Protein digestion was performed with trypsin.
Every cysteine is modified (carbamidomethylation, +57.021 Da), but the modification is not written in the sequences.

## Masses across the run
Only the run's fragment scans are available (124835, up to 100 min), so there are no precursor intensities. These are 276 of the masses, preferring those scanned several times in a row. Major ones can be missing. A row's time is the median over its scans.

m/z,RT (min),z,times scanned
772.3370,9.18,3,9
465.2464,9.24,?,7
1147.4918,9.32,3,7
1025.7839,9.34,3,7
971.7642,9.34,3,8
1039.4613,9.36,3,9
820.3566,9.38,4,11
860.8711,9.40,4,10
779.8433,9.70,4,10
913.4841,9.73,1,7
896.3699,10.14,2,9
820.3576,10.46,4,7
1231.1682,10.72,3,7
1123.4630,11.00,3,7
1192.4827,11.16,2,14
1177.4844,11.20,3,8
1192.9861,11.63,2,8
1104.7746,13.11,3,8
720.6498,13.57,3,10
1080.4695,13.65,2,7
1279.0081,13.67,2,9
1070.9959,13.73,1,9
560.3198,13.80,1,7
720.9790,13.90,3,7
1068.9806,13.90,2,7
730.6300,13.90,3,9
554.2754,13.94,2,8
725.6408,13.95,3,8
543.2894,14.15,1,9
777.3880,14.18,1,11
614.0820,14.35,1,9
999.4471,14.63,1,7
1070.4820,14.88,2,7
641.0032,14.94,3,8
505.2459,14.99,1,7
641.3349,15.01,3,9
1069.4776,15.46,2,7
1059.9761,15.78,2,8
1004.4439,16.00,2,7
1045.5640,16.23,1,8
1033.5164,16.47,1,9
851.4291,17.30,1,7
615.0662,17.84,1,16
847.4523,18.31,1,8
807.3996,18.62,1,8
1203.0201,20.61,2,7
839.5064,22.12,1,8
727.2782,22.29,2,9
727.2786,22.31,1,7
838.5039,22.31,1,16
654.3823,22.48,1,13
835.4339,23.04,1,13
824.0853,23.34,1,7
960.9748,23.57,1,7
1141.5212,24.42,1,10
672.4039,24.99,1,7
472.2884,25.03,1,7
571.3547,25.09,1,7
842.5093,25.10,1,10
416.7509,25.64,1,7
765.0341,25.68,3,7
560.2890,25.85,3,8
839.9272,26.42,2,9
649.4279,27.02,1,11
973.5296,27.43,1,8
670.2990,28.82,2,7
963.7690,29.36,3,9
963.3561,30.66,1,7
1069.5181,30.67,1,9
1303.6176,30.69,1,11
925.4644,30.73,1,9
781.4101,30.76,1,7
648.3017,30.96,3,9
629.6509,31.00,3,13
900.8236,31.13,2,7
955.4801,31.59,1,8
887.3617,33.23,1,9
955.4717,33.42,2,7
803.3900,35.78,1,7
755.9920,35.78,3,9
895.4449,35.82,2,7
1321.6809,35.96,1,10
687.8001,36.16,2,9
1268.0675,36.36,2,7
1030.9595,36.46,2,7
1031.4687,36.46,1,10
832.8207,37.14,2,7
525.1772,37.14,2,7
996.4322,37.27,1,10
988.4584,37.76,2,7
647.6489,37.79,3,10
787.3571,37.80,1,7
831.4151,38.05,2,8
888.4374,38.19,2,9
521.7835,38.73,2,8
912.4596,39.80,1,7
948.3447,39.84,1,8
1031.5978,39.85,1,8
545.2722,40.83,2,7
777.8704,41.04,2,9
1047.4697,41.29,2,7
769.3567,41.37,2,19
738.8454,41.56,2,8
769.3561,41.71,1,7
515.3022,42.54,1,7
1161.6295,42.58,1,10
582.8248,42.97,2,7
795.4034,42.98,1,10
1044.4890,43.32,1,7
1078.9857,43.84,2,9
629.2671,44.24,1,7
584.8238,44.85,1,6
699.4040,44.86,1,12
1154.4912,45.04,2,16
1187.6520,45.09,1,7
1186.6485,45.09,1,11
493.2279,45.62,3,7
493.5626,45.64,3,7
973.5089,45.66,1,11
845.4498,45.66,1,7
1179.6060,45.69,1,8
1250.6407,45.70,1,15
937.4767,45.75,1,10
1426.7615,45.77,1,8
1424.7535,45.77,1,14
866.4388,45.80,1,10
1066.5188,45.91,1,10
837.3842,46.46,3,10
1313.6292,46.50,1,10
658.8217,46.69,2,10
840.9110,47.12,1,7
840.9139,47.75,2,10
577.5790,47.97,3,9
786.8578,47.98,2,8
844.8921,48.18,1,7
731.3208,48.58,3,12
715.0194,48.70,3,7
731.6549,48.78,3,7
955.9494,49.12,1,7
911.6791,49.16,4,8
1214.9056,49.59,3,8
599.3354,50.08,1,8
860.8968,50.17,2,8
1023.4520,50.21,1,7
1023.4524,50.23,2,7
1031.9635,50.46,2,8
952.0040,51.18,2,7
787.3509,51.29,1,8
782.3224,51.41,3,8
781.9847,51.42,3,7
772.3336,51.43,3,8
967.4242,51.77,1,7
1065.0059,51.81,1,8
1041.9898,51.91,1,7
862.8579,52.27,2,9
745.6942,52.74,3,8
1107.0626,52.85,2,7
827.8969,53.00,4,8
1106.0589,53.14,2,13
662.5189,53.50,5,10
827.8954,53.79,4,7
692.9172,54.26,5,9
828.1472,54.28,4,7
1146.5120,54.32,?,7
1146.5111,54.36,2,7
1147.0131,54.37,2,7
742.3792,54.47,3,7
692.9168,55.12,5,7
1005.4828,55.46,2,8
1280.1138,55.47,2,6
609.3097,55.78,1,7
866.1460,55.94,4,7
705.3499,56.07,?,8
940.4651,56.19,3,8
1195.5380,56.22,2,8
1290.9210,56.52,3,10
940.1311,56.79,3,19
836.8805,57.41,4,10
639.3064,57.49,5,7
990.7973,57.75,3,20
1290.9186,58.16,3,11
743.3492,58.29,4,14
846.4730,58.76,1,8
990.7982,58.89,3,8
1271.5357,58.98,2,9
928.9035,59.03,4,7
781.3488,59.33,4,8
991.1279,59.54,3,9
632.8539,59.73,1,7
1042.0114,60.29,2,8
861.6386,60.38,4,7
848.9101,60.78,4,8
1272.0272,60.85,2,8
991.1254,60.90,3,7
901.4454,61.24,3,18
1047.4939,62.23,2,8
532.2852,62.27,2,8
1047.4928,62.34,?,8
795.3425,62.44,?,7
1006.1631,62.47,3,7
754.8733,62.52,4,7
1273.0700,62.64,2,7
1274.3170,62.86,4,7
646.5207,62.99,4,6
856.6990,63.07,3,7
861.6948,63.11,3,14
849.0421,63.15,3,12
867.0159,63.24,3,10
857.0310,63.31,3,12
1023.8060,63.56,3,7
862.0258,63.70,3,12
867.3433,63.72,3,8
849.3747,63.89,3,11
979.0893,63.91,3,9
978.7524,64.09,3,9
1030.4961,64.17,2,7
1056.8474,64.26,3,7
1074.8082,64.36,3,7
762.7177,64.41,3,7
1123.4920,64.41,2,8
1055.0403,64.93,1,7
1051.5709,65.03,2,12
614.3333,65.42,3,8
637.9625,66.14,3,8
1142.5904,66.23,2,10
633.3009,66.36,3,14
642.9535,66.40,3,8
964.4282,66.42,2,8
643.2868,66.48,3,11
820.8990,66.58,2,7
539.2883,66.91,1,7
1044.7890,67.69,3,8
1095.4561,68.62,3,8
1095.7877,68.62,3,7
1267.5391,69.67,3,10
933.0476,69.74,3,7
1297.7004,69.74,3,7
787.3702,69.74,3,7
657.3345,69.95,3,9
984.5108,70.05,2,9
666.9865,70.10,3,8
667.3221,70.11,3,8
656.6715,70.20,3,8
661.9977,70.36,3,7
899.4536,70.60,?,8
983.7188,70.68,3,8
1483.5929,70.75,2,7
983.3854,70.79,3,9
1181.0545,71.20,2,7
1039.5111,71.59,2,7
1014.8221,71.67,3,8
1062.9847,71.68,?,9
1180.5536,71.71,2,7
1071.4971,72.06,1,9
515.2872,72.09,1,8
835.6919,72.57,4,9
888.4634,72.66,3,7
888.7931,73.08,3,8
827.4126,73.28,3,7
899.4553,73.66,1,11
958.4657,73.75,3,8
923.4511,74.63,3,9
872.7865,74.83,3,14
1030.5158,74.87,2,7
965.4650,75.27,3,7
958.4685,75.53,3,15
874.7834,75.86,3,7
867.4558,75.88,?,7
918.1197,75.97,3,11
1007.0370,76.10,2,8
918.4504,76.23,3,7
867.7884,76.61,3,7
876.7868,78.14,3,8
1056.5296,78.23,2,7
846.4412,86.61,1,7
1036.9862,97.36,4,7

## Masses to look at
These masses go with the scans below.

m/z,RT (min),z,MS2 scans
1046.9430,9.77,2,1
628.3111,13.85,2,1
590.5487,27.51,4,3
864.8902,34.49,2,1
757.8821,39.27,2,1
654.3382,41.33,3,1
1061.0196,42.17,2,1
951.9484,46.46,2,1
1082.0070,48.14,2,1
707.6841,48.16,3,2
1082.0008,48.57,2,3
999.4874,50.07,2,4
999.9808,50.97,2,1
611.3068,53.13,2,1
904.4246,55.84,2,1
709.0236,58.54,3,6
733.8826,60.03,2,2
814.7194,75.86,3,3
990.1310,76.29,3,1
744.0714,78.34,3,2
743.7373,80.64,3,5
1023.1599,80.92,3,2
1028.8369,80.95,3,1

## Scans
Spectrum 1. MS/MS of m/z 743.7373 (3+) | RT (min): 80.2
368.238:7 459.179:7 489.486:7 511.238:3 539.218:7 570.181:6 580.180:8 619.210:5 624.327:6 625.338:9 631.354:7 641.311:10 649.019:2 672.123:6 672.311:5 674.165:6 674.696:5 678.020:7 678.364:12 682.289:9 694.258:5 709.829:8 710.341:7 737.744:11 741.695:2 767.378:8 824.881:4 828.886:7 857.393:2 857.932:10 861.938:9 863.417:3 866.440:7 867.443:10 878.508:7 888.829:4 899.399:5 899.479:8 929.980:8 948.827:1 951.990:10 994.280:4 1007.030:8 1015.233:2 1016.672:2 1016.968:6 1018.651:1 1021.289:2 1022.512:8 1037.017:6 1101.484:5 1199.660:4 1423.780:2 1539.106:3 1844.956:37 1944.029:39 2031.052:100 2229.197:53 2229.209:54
Matched peaks: none
Putative peptide: not identified

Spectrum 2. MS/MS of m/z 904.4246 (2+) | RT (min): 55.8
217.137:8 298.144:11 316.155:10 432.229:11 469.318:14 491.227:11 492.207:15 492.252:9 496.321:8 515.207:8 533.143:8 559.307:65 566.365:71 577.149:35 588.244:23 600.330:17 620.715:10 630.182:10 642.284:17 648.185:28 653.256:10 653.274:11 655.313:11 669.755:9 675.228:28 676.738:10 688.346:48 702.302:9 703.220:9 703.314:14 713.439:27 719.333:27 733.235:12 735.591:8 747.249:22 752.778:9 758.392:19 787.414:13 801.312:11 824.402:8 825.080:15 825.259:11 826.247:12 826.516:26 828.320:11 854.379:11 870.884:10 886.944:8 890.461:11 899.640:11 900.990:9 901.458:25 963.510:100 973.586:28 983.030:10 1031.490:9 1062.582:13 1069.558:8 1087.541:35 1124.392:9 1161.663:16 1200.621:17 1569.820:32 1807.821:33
Matched peaks: 559.307 = y5, 688.346 = y6, 787.414 = y7, 901.458 = y8, 1087.541 = y9, 1200.621 = y10, 492.207 = b4, 702.302 = b6-H2O
Putative peptide: EYAQN[+0.9840]IWNVEPSDLK via the M+1 peak
Confidence in the match: good

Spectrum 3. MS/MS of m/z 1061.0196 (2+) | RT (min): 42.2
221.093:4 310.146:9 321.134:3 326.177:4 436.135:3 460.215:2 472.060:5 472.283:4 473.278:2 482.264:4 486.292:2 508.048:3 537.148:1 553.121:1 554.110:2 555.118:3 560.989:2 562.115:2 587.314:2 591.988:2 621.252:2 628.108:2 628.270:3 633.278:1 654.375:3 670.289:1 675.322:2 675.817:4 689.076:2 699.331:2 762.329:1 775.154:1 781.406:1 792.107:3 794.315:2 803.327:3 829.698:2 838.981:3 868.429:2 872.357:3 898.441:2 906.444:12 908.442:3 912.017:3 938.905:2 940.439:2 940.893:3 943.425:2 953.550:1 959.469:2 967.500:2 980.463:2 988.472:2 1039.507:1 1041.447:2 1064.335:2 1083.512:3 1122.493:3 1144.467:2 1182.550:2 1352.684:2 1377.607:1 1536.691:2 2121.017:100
Matched peaks: 472.283 = y4, 587.314 = y5, 940.439 = y8, 1039.507 = y9, 1352.684 = y12, 906.444 = y16++, 310.146 = b3, 670.289 = b6, 868.429 = b8, 967.500 = b9, 699.331 = y6-NH3, 2121.017 = precursor
Putative peptide: TPE[-18.0106]VTCVVVDVSHEDPEVK
Confidence in the match: speculative
Alternative assignments: T[-18.0106]PEVTCVVVDVSHEDPEVK [speculative]
Positional isomers that this scan does not fully resolve.

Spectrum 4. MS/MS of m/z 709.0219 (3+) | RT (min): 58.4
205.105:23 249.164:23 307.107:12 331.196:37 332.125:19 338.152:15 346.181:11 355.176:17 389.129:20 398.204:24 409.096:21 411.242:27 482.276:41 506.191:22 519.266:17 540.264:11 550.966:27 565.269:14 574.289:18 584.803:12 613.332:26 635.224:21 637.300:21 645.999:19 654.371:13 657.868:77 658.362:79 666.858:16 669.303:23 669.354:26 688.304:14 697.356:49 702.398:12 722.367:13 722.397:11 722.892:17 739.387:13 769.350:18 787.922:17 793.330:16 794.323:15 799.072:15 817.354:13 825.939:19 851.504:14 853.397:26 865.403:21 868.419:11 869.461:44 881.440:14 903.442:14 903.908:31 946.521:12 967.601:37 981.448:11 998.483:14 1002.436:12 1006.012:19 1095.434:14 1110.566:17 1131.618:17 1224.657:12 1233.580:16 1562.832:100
Matched peaks: 482.276 = y4, 739.387 = y7, 868.419 = y8, 1110.566 = y10, 825.939 = y16++, 346.181 = b3, 722.367 = y7-NH3, 881.440 = y17-H2O++, 998.483 = b10-NH3
Putative peptide: TMIQ[+0.9840]SPSGVILQ[+0.9840]EAADVHAR
Confidence in the match: speculative
Alternative assignments: TMIQSPSGVILQ[+0.9840]EAADVHAR via the M+1 peak [speculative]
Either deamidation, or the instrument picked a heavier isotope.

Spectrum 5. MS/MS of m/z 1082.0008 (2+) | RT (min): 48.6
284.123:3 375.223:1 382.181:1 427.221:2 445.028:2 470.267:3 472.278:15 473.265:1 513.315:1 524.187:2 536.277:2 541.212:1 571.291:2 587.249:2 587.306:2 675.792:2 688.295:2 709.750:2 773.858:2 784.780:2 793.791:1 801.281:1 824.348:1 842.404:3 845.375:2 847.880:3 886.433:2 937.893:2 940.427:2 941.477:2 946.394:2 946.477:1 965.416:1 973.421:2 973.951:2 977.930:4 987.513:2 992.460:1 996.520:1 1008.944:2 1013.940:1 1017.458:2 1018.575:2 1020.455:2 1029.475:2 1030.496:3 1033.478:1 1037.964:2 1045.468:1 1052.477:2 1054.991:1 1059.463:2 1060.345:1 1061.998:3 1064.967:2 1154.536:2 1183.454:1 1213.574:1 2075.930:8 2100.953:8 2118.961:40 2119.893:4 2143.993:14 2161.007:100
Matched peaks: none
Putative peptide: no peptide assigned

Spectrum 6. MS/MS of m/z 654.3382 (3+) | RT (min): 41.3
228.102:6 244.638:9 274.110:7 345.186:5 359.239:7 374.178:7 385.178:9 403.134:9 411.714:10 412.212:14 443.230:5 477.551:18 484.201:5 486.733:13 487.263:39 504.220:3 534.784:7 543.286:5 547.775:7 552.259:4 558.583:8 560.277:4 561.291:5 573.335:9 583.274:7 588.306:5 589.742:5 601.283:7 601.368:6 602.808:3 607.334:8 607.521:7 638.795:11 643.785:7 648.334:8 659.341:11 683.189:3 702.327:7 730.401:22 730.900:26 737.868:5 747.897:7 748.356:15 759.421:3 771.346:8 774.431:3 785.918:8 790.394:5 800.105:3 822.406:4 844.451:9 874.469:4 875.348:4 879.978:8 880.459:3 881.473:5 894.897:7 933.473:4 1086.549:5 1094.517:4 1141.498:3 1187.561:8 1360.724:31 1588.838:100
Matched peaks: 487.263 = y4, 588.306 = y5, 543.286 = y10++, 607.334 = y11++, 1360.724 = y12, 730.401 = y13++, 1588.838 = y14, 844.451 = y15++, 879.978 = y16++, 601.283 = b6, 748.356 = b7, 737.868 = b14++, 785.918 = y14-H2O++, 484.201 = b5-H2O, 583.274 = b6-H2O, 648.334 = precursor-H2O+++, 730.900 = y13++ 13C
Putative peptide: SDAVEVFKPETGLTPTNR
Confidence in the match: firm

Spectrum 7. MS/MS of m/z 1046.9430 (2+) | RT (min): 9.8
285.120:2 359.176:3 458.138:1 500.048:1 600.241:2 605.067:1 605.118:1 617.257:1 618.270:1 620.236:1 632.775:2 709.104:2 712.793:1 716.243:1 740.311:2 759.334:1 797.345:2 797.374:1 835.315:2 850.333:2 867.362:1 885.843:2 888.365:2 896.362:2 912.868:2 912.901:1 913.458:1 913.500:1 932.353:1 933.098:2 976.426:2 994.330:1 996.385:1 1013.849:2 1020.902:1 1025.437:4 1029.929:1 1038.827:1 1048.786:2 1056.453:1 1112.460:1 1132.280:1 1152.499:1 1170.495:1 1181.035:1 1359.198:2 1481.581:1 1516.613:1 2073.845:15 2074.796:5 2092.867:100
Matched peaks: none
Putative peptide: unidentified

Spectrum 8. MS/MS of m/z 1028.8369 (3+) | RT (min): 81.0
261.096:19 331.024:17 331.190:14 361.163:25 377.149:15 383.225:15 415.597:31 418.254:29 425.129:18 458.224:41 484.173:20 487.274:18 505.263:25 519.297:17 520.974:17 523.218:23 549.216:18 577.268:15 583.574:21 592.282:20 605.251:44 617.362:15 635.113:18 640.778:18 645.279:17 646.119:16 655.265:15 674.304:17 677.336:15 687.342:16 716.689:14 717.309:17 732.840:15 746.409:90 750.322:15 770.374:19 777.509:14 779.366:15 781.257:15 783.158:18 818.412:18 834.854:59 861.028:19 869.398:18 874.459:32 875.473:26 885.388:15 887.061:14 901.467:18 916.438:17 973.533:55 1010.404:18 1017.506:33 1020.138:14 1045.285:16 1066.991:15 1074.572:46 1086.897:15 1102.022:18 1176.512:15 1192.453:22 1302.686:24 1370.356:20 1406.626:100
Matched peaks: 617.362 = y5, 746.409 = y6, 874.459 = y7, 973.533 = y8, 487.274 = y8++, 1074.572 = y9, 1302.686 = y11, 1406.626 = b12, 458.224 = int(ETVQ)
Putative peptide: EMQDQGENLYVVM[+15.9949]EVVETVQEVTLER via the M+1 peak
Confidence in the match: fair
Alternative assignments: EM[+15.9949]QDQGENLYVVMEVVETVQEVTLER via the M+1 peak [speculative]
Positional isomers that this scan does not fully resolve.

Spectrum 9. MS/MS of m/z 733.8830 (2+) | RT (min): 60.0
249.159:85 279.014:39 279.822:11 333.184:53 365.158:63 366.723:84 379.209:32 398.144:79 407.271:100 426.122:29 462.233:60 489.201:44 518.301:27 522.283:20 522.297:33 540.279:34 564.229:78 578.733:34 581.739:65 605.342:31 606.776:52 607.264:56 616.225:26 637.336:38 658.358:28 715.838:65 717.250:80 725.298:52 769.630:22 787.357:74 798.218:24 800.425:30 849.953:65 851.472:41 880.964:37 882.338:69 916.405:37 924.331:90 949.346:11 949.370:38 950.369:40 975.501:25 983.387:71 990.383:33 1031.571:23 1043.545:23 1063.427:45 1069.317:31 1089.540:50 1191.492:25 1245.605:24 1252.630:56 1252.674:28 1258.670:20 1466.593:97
Matched peaks: 407.271 = y3, 522.297 = y4, 366.723 = y6++, 975.501 = y8, 1089.540 = y9, 1252.630 = y10, 607.264 = b5
Putative peptide: TLYNN[+0.9840]QPIDFLK
Confidence in the match: tentative
Alternative assignments: TLYN[+0.9840]NQPIDFLK [speculative]; TLYNNQ[+0.9840]PIDFLK [speculative]
Positional isomers that this scan does not fully resolve.

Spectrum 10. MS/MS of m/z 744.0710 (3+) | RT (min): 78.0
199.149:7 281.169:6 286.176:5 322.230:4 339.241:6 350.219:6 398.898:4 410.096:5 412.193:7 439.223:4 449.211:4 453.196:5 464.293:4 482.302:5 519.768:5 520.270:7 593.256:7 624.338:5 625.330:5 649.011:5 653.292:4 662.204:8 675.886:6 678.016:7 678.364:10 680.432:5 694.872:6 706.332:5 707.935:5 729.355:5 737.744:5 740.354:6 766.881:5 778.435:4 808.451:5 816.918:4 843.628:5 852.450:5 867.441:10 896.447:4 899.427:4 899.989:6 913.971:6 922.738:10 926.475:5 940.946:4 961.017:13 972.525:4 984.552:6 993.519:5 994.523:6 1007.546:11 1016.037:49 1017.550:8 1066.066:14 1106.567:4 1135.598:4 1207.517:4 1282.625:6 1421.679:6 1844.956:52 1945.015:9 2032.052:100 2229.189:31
Matched peaks: 439.223 = y3, 624.338 = y5, 852.450 = y7, 519.768 = y8++, 1844.956 = y15, 972.525 = y16++, 1016.037 = y17++, 286.176 = b3, 913.971 = y15-H2O++, 680.432 = b7-H2O, 737.744 = precursor-H2O+++, 2229.189 = precursor, 350.219 = int(VLH), 520.270 = y8++ 13C
Putative peptide: VVSVLTVLHQDWLN[+0.9840]GKEYK via the M+1 peak
Confidence in the match: good
Alternative assignments: VVSVLTVLHQ[+0.9840]DWLN[+0.9840]GKEYK [speculative]
Either deamidation, or the instrument picked a heavier isotope.

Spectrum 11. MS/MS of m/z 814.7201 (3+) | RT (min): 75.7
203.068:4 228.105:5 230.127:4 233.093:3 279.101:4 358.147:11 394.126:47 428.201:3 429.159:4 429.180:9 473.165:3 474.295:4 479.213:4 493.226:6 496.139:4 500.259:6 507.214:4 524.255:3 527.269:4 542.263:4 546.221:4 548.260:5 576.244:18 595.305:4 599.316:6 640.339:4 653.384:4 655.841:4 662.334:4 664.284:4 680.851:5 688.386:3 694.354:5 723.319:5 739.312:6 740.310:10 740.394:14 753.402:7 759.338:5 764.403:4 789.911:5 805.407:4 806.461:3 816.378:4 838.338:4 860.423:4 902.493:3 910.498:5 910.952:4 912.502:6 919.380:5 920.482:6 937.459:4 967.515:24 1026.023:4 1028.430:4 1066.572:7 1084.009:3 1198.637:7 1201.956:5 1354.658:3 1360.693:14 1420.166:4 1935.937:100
Matched peaks: 474.295 = y4, 740.394 = y6, 910.498 = y8, 967.515 = y9, 1066.572 = y10, 599.316 = y11++, 1360.693 = y12, 680.851 = y12++, 789.911 = y14++, 1935.937 = y17, 279.101 = b2, 394.126 = b3, 507.214 = b4, 1084.009 = b19++, 910.952 = y16-H2O++, 479.213 = a4, 429.180 = int(PEMA), 739.312 = int(PEMAFY)
Putative peptide: YDDLPEMAFYMVGGIHEVVEK
Confidence in the match: firm

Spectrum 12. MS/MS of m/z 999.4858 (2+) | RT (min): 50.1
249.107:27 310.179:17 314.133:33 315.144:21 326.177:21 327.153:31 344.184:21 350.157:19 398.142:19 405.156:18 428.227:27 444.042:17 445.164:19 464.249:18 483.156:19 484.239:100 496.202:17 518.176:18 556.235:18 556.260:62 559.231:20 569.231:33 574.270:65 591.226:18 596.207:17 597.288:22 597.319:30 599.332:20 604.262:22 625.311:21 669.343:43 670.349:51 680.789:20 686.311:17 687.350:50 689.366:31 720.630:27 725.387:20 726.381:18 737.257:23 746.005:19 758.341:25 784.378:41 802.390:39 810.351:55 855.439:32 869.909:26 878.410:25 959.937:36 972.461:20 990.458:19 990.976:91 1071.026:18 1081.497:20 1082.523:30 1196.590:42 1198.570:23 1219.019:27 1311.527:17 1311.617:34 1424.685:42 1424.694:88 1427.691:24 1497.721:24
Matched peaks: 310.179 = y2, 484.239 = y4, 597.319 = y5, 725.387 = y6, 1082.523 = y9, 1196.590 = y10, 1311.617 = y11, 1424.694 = y12, 878.410 = y15++, 344.184 = b3, 574.270 = b5, 687.350 = b6, 802.390 = b7, 869.909 = y15-NH3++, 326.177 = b3-H2O, 556.260 = b5-H2O, 669.343 = b6-H2O, 784.378 = b7-H2O, 1497.721 = b13-NH3, 990.458 = precursor-H2O++, 990.976 = precursor-NH3++
Putative peptide: ELTTEIDNN[+0.9840]IEQISSYK
Confidence in the match: fair
Alternative assignments: ELTTEIDN[+0.9840]NIEQISSYK [speculative]; ELTTEIDNNIEQ[+0.9840]ISSYK [speculative]
Positional isomers that this scan does not fully resolve.

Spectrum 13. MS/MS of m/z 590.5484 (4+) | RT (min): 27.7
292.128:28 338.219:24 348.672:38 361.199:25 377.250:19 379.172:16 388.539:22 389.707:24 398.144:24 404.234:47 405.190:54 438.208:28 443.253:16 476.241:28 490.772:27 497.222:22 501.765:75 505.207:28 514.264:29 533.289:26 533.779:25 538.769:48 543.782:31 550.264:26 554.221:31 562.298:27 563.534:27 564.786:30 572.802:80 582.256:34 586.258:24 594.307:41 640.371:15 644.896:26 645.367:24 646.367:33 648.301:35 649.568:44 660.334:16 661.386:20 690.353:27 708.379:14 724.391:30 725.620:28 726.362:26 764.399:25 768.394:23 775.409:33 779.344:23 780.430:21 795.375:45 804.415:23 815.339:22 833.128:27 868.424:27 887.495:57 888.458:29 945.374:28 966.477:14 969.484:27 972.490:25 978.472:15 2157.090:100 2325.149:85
Matched peaks: none
Putative peptide: unassigned

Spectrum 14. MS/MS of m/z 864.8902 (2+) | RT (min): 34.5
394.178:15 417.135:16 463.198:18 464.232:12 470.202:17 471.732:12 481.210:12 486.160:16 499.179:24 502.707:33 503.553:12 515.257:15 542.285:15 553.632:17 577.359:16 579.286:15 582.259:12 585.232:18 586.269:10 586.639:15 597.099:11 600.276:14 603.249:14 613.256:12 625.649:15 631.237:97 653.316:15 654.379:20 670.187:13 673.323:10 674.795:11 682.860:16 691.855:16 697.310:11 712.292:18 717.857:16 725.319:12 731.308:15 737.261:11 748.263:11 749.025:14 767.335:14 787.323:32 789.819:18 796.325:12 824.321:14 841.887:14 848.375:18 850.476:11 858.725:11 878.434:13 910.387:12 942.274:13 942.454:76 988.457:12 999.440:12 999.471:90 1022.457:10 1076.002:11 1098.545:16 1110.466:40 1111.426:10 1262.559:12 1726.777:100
Matched peaks: 942.454 = y9, 471.732 = y9++, 999.471 = y10, 1098.545 = y11, 631.237 = b5, 787.323 = b7, 712.292 = b6-H2O, 499.179 = int(PNDN[+0.9840]G)
Putative peptide: DVN[+0.9840]DWVGPPNDN[+0.9840]GVTK
Confidence in the match: tentative
Alternative assignments: DVN[+0.9840]DWVGPPN[+0.9840]DNGVTK [speculative]
Positional isomers that this scan does not fully resolve.

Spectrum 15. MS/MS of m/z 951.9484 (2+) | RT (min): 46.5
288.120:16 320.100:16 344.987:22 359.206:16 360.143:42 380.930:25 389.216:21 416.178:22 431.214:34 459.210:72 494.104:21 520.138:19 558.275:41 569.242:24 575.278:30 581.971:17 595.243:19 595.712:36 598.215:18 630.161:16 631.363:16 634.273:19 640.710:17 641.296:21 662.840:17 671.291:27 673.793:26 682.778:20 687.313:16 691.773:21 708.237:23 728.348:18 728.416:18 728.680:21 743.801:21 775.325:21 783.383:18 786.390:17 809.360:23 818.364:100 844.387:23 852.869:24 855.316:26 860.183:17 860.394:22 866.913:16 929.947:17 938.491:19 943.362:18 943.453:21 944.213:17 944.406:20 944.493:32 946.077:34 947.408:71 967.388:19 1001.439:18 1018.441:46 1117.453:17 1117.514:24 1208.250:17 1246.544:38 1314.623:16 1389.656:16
Matched peaks: 389.216 = y3, 575.278 = y5, 818.364 = y8, 947.408 = y9, 1018.441 = y10, 1117.514 = y11, 1246.544 = y12, 360.143 = b3, 459.210 = b4, 558.275 = b5, 786.390 = b7, 938.491 = b9-H2O, 431.214 = a4
Putative peptide: TEEVVVEVAEGDAADVDR
Confidence in the match: firm

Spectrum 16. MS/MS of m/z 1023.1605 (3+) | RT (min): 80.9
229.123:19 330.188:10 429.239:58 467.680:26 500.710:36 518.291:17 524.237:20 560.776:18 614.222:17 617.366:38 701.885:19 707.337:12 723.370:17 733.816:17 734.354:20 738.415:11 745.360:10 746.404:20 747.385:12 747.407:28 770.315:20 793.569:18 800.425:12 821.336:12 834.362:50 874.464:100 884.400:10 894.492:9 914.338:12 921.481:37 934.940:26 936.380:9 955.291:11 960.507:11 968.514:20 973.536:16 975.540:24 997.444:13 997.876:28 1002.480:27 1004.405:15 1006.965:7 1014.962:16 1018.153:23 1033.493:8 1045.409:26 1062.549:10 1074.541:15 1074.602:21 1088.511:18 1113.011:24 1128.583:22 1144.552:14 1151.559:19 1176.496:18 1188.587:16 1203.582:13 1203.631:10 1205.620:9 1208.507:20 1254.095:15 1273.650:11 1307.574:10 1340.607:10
Matched peaks: 518.291 = y4, 617.366 = y5, 746.404 = y6, 874.464 = y7, 973.536 = y8, 1203.631 = y10, 1045.409 = b9, 1208.507 = b10, 1307.574 = b11, 921.481 = y16-H2O++, 1273.650 = y22-H2O++, 614.222 = b5-H2O, 914.338 = b8-H2O, 330.188 = int(VVM), 429.239 = int(VVET)
Putative peptide: EMQDQGENLYVVMEVVETVQEVTLER
Confidence in the match: good

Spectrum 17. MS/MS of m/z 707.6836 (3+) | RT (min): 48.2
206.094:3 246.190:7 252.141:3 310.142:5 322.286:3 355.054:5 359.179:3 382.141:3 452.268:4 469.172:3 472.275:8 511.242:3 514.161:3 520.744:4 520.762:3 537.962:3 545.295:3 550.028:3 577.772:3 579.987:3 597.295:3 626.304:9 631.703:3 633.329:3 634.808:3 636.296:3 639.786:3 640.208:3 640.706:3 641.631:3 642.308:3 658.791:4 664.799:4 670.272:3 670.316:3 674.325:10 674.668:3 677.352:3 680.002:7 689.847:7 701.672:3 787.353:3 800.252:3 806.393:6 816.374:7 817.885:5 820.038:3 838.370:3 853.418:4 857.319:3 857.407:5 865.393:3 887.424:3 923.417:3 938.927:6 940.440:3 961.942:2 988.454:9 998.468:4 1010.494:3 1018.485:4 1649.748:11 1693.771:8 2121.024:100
Matched peaks: 472.275 = y4, 853.418 = y7, 940.440 = y8, 577.772 = y10++, 806.393 = y14++, 1010.494 = y18++, 310.142 = b3, 1649.748 = b15, 923.417 = y8-NH3, 816.374 = b15-H2O++, 701.672 = precursor-H2O+++, 2121.024 = precursor
Putative peptide: TPE[-18.0106]VTCVVVDVSHEDPEVK
Confidence in the match: speculative
Alternative assignments: TPEVT[-18.0106]CVVVDVSHEDPEVK [speculative]
Positional isomers that this scan does not fully resolve.

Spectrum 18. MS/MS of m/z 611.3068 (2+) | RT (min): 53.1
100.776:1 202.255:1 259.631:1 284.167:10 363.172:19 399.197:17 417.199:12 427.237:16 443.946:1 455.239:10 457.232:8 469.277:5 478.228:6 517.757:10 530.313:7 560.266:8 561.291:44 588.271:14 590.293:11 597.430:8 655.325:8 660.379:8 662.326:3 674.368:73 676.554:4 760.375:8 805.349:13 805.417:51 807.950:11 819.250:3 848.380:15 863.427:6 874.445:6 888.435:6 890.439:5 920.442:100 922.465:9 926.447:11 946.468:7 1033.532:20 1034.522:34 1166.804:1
Matched peaks: 561.291 = y5, 674.368 = y6, 805.417 = y7, 920.442 = y8, 1033.532 = y9, 417.199 = b4, 457.232 = int(LDLD)
Putative peptide: TSLDMLDLDAK
Confidence in the match: firm

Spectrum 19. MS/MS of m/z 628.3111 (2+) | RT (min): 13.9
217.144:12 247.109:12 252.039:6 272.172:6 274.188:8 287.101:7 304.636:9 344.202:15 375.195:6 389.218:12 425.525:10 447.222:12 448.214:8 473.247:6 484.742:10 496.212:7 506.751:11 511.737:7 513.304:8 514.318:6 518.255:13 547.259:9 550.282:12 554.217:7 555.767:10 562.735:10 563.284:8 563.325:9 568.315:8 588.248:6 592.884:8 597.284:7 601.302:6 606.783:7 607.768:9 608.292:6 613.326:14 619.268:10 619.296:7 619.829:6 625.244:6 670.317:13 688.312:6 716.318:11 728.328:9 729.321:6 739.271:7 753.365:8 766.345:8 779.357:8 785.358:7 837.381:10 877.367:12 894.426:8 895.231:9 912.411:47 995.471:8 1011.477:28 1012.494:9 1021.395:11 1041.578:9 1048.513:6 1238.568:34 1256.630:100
Matched peaks: 389.218 = y3, 518.255 = y4, 912.411 = y7, 1011.477 = y8, 344.202 = b3, 473.247 = b4, 601.302 = b5, 766.345 = y6-NH3, 619.296 = precursor-H2O++
Putative peptide: MLVEQHEVDR
Confidence in the match: firm

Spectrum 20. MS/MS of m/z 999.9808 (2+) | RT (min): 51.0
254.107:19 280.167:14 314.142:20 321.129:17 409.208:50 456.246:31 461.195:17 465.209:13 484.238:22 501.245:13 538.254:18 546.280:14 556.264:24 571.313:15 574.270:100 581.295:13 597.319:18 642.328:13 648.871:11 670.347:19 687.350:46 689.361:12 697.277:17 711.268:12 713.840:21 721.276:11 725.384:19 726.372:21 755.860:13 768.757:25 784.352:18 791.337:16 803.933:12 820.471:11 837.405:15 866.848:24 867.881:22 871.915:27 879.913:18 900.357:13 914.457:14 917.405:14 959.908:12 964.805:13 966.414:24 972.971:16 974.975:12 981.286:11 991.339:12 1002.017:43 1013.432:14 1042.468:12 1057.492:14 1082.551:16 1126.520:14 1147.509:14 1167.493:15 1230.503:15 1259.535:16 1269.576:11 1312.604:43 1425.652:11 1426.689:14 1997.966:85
Matched peaks: 484.238 = y4, 597.319 = y5, 726.372 = y6, 1082.551 = y9, 1312.604 = y11, 1425.652 = y12, 574.270 = b5, 687.350 = b6, 917.405 = b8, 837.405 = y7-H2O, 556.264 = b5-H2O, 1013.432 = b9-H2O, 1126.520 = b10-H2O
Putative peptide: ELTTEIDN[+0.9840]NIEQ[+0.9840]ISSYK
Confidence in the match: speculative
Alternative assignments: ELTTEIDNN[+0.9840]IEQ[+0.9840]ISSYK [speculative]; ELTTEIDN[+0.9840]N[+0.9840]IEQISSYK [speculative]
Positional isomers that this scan does not fully resolve.

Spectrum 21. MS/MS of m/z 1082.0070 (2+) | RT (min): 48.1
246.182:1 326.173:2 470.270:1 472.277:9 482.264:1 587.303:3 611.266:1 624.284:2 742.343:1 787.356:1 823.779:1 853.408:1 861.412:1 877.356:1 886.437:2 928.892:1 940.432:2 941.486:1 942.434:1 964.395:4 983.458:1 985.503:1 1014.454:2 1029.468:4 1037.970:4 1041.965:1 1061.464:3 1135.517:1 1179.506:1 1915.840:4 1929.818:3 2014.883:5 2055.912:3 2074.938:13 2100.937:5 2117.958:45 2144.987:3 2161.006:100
Matched peaks: 246.182 = y2, 472.277 = y4, 587.303 = y5, 877.356 = y7, 964.395 = y8, 787.356 = b7, 886.437 = b8, 985.503 = b9
Putative peptide: TPEVTCVVVDVSHEDPEVK plus an aluminium ion in place of three protons (+23.958 Da), site not determined
Confidence in the match: tentative

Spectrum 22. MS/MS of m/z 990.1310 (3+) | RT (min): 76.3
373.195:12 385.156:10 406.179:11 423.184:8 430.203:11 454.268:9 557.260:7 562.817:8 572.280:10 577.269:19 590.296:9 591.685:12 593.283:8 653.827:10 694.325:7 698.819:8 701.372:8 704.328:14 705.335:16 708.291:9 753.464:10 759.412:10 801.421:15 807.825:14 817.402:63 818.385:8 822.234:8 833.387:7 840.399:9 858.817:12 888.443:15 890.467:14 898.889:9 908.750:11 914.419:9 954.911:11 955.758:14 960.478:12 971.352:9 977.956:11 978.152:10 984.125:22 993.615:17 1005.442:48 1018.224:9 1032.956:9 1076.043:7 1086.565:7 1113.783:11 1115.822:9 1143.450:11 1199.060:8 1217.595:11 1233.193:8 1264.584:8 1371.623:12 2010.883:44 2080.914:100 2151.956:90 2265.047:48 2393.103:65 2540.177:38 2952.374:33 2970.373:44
Matched peaks: 954.911 = y16++, 1005.442 = y17++, 2080.914 = y18, 2151.956 = y19, 2265.047 = y20, 2393.103 = y21, 2540.177 = y22, 704.328 = b6, 817.402 = b7, 888.443 = b8, 807.825 = y14-H2O++, 984.125 = precursor-H2O+++
Putative peptide: DLAEFQLAATLYNAMLENNCSEHASR
Confidence in the match: good

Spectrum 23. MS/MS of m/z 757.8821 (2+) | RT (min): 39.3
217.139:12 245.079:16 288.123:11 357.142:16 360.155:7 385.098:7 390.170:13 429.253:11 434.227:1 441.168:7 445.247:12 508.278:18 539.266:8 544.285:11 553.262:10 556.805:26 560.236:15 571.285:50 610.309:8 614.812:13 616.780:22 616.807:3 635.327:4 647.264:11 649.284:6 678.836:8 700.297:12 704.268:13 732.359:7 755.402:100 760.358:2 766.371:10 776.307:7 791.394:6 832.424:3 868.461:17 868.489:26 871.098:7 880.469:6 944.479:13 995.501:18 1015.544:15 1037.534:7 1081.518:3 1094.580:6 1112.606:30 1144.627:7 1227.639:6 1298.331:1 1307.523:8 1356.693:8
Matched peaks: 434.227 = y4, 571.285 = y5, 755.402 = y7, 868.489 = y8, 1015.544 = y9, 508.278 = y9++, 1112.606 = y10, 556.805 = y10++, 1227.639 = y11, 1356.693 = y12, 678.836 = y12++, 288.123 = b3, 647.264 = b6, 760.358 = b7, 944.479 = b9, 1081.518 = b10, 553.262 = y5-H2O, 1094.580 = y10-H2O, 732.359 = a7, 360.155 = int(DPF)
Putative peptide: SAEDPFIAIHAESK
Confidence in the match: firm

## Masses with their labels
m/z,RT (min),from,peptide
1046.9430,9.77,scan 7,unknown
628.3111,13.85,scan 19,MLVEQHEVDR
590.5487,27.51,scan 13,unknown
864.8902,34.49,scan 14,DVN[+0.9840]DWVGPPNDN[+0.9840]GVTK (uncertain)
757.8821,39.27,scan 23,SAEDPFIAIHAESK
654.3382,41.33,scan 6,SDAVEVFKPETGLTPTNR
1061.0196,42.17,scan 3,TPE[-18.0106]VTCVVVDVSHEDPEVK (only a guess)
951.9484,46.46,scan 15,TEEVVVEVAEGDAADVDR
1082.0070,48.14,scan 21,"TPEVTCVVVDVSHEDPEVK, carrying an aluminium ion in place of three protons (+23.958 Da) at an undetermined site (only a guess)"
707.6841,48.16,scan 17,TPE[-18.0106]VTCVVVDVSHEDPEVK (only a guess)
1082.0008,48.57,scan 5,unknown
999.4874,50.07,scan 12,ELTTEIDNN[+0.9840]IEQISSYK (site uncertain)
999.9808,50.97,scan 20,ELTTEIDN[+0.9840]NIEQ[+0.9840]ISSYK (only a guess)
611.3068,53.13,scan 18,TSLDMLDLDAK
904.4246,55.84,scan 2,EYAQN[+0.9840]IWNVEPSDLK via the M+1 peak
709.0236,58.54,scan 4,TMIQ[+0.9840]SPSGVILQ[+0.9840]EAADVHAR (only a guess)
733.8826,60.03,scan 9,TLYNN[+0.9840]QPIDFLK (site uncertain)
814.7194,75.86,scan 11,YDDLPEMAFYMVGGIHEVVEK
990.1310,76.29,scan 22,DLAEFQLAATLYNAMLENNCSEHASR
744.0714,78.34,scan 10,VVSVLTVLHQDWLN[+0.9840]GKEYK via the M+1 peak
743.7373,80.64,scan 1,unknown
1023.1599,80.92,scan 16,EMQDQGENLYVVMEVVETVQEVTLER
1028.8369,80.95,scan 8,EMQDQGENLYVVM[+15.9949]EVVETVQEVTLER via the M+1 peak (uncertain)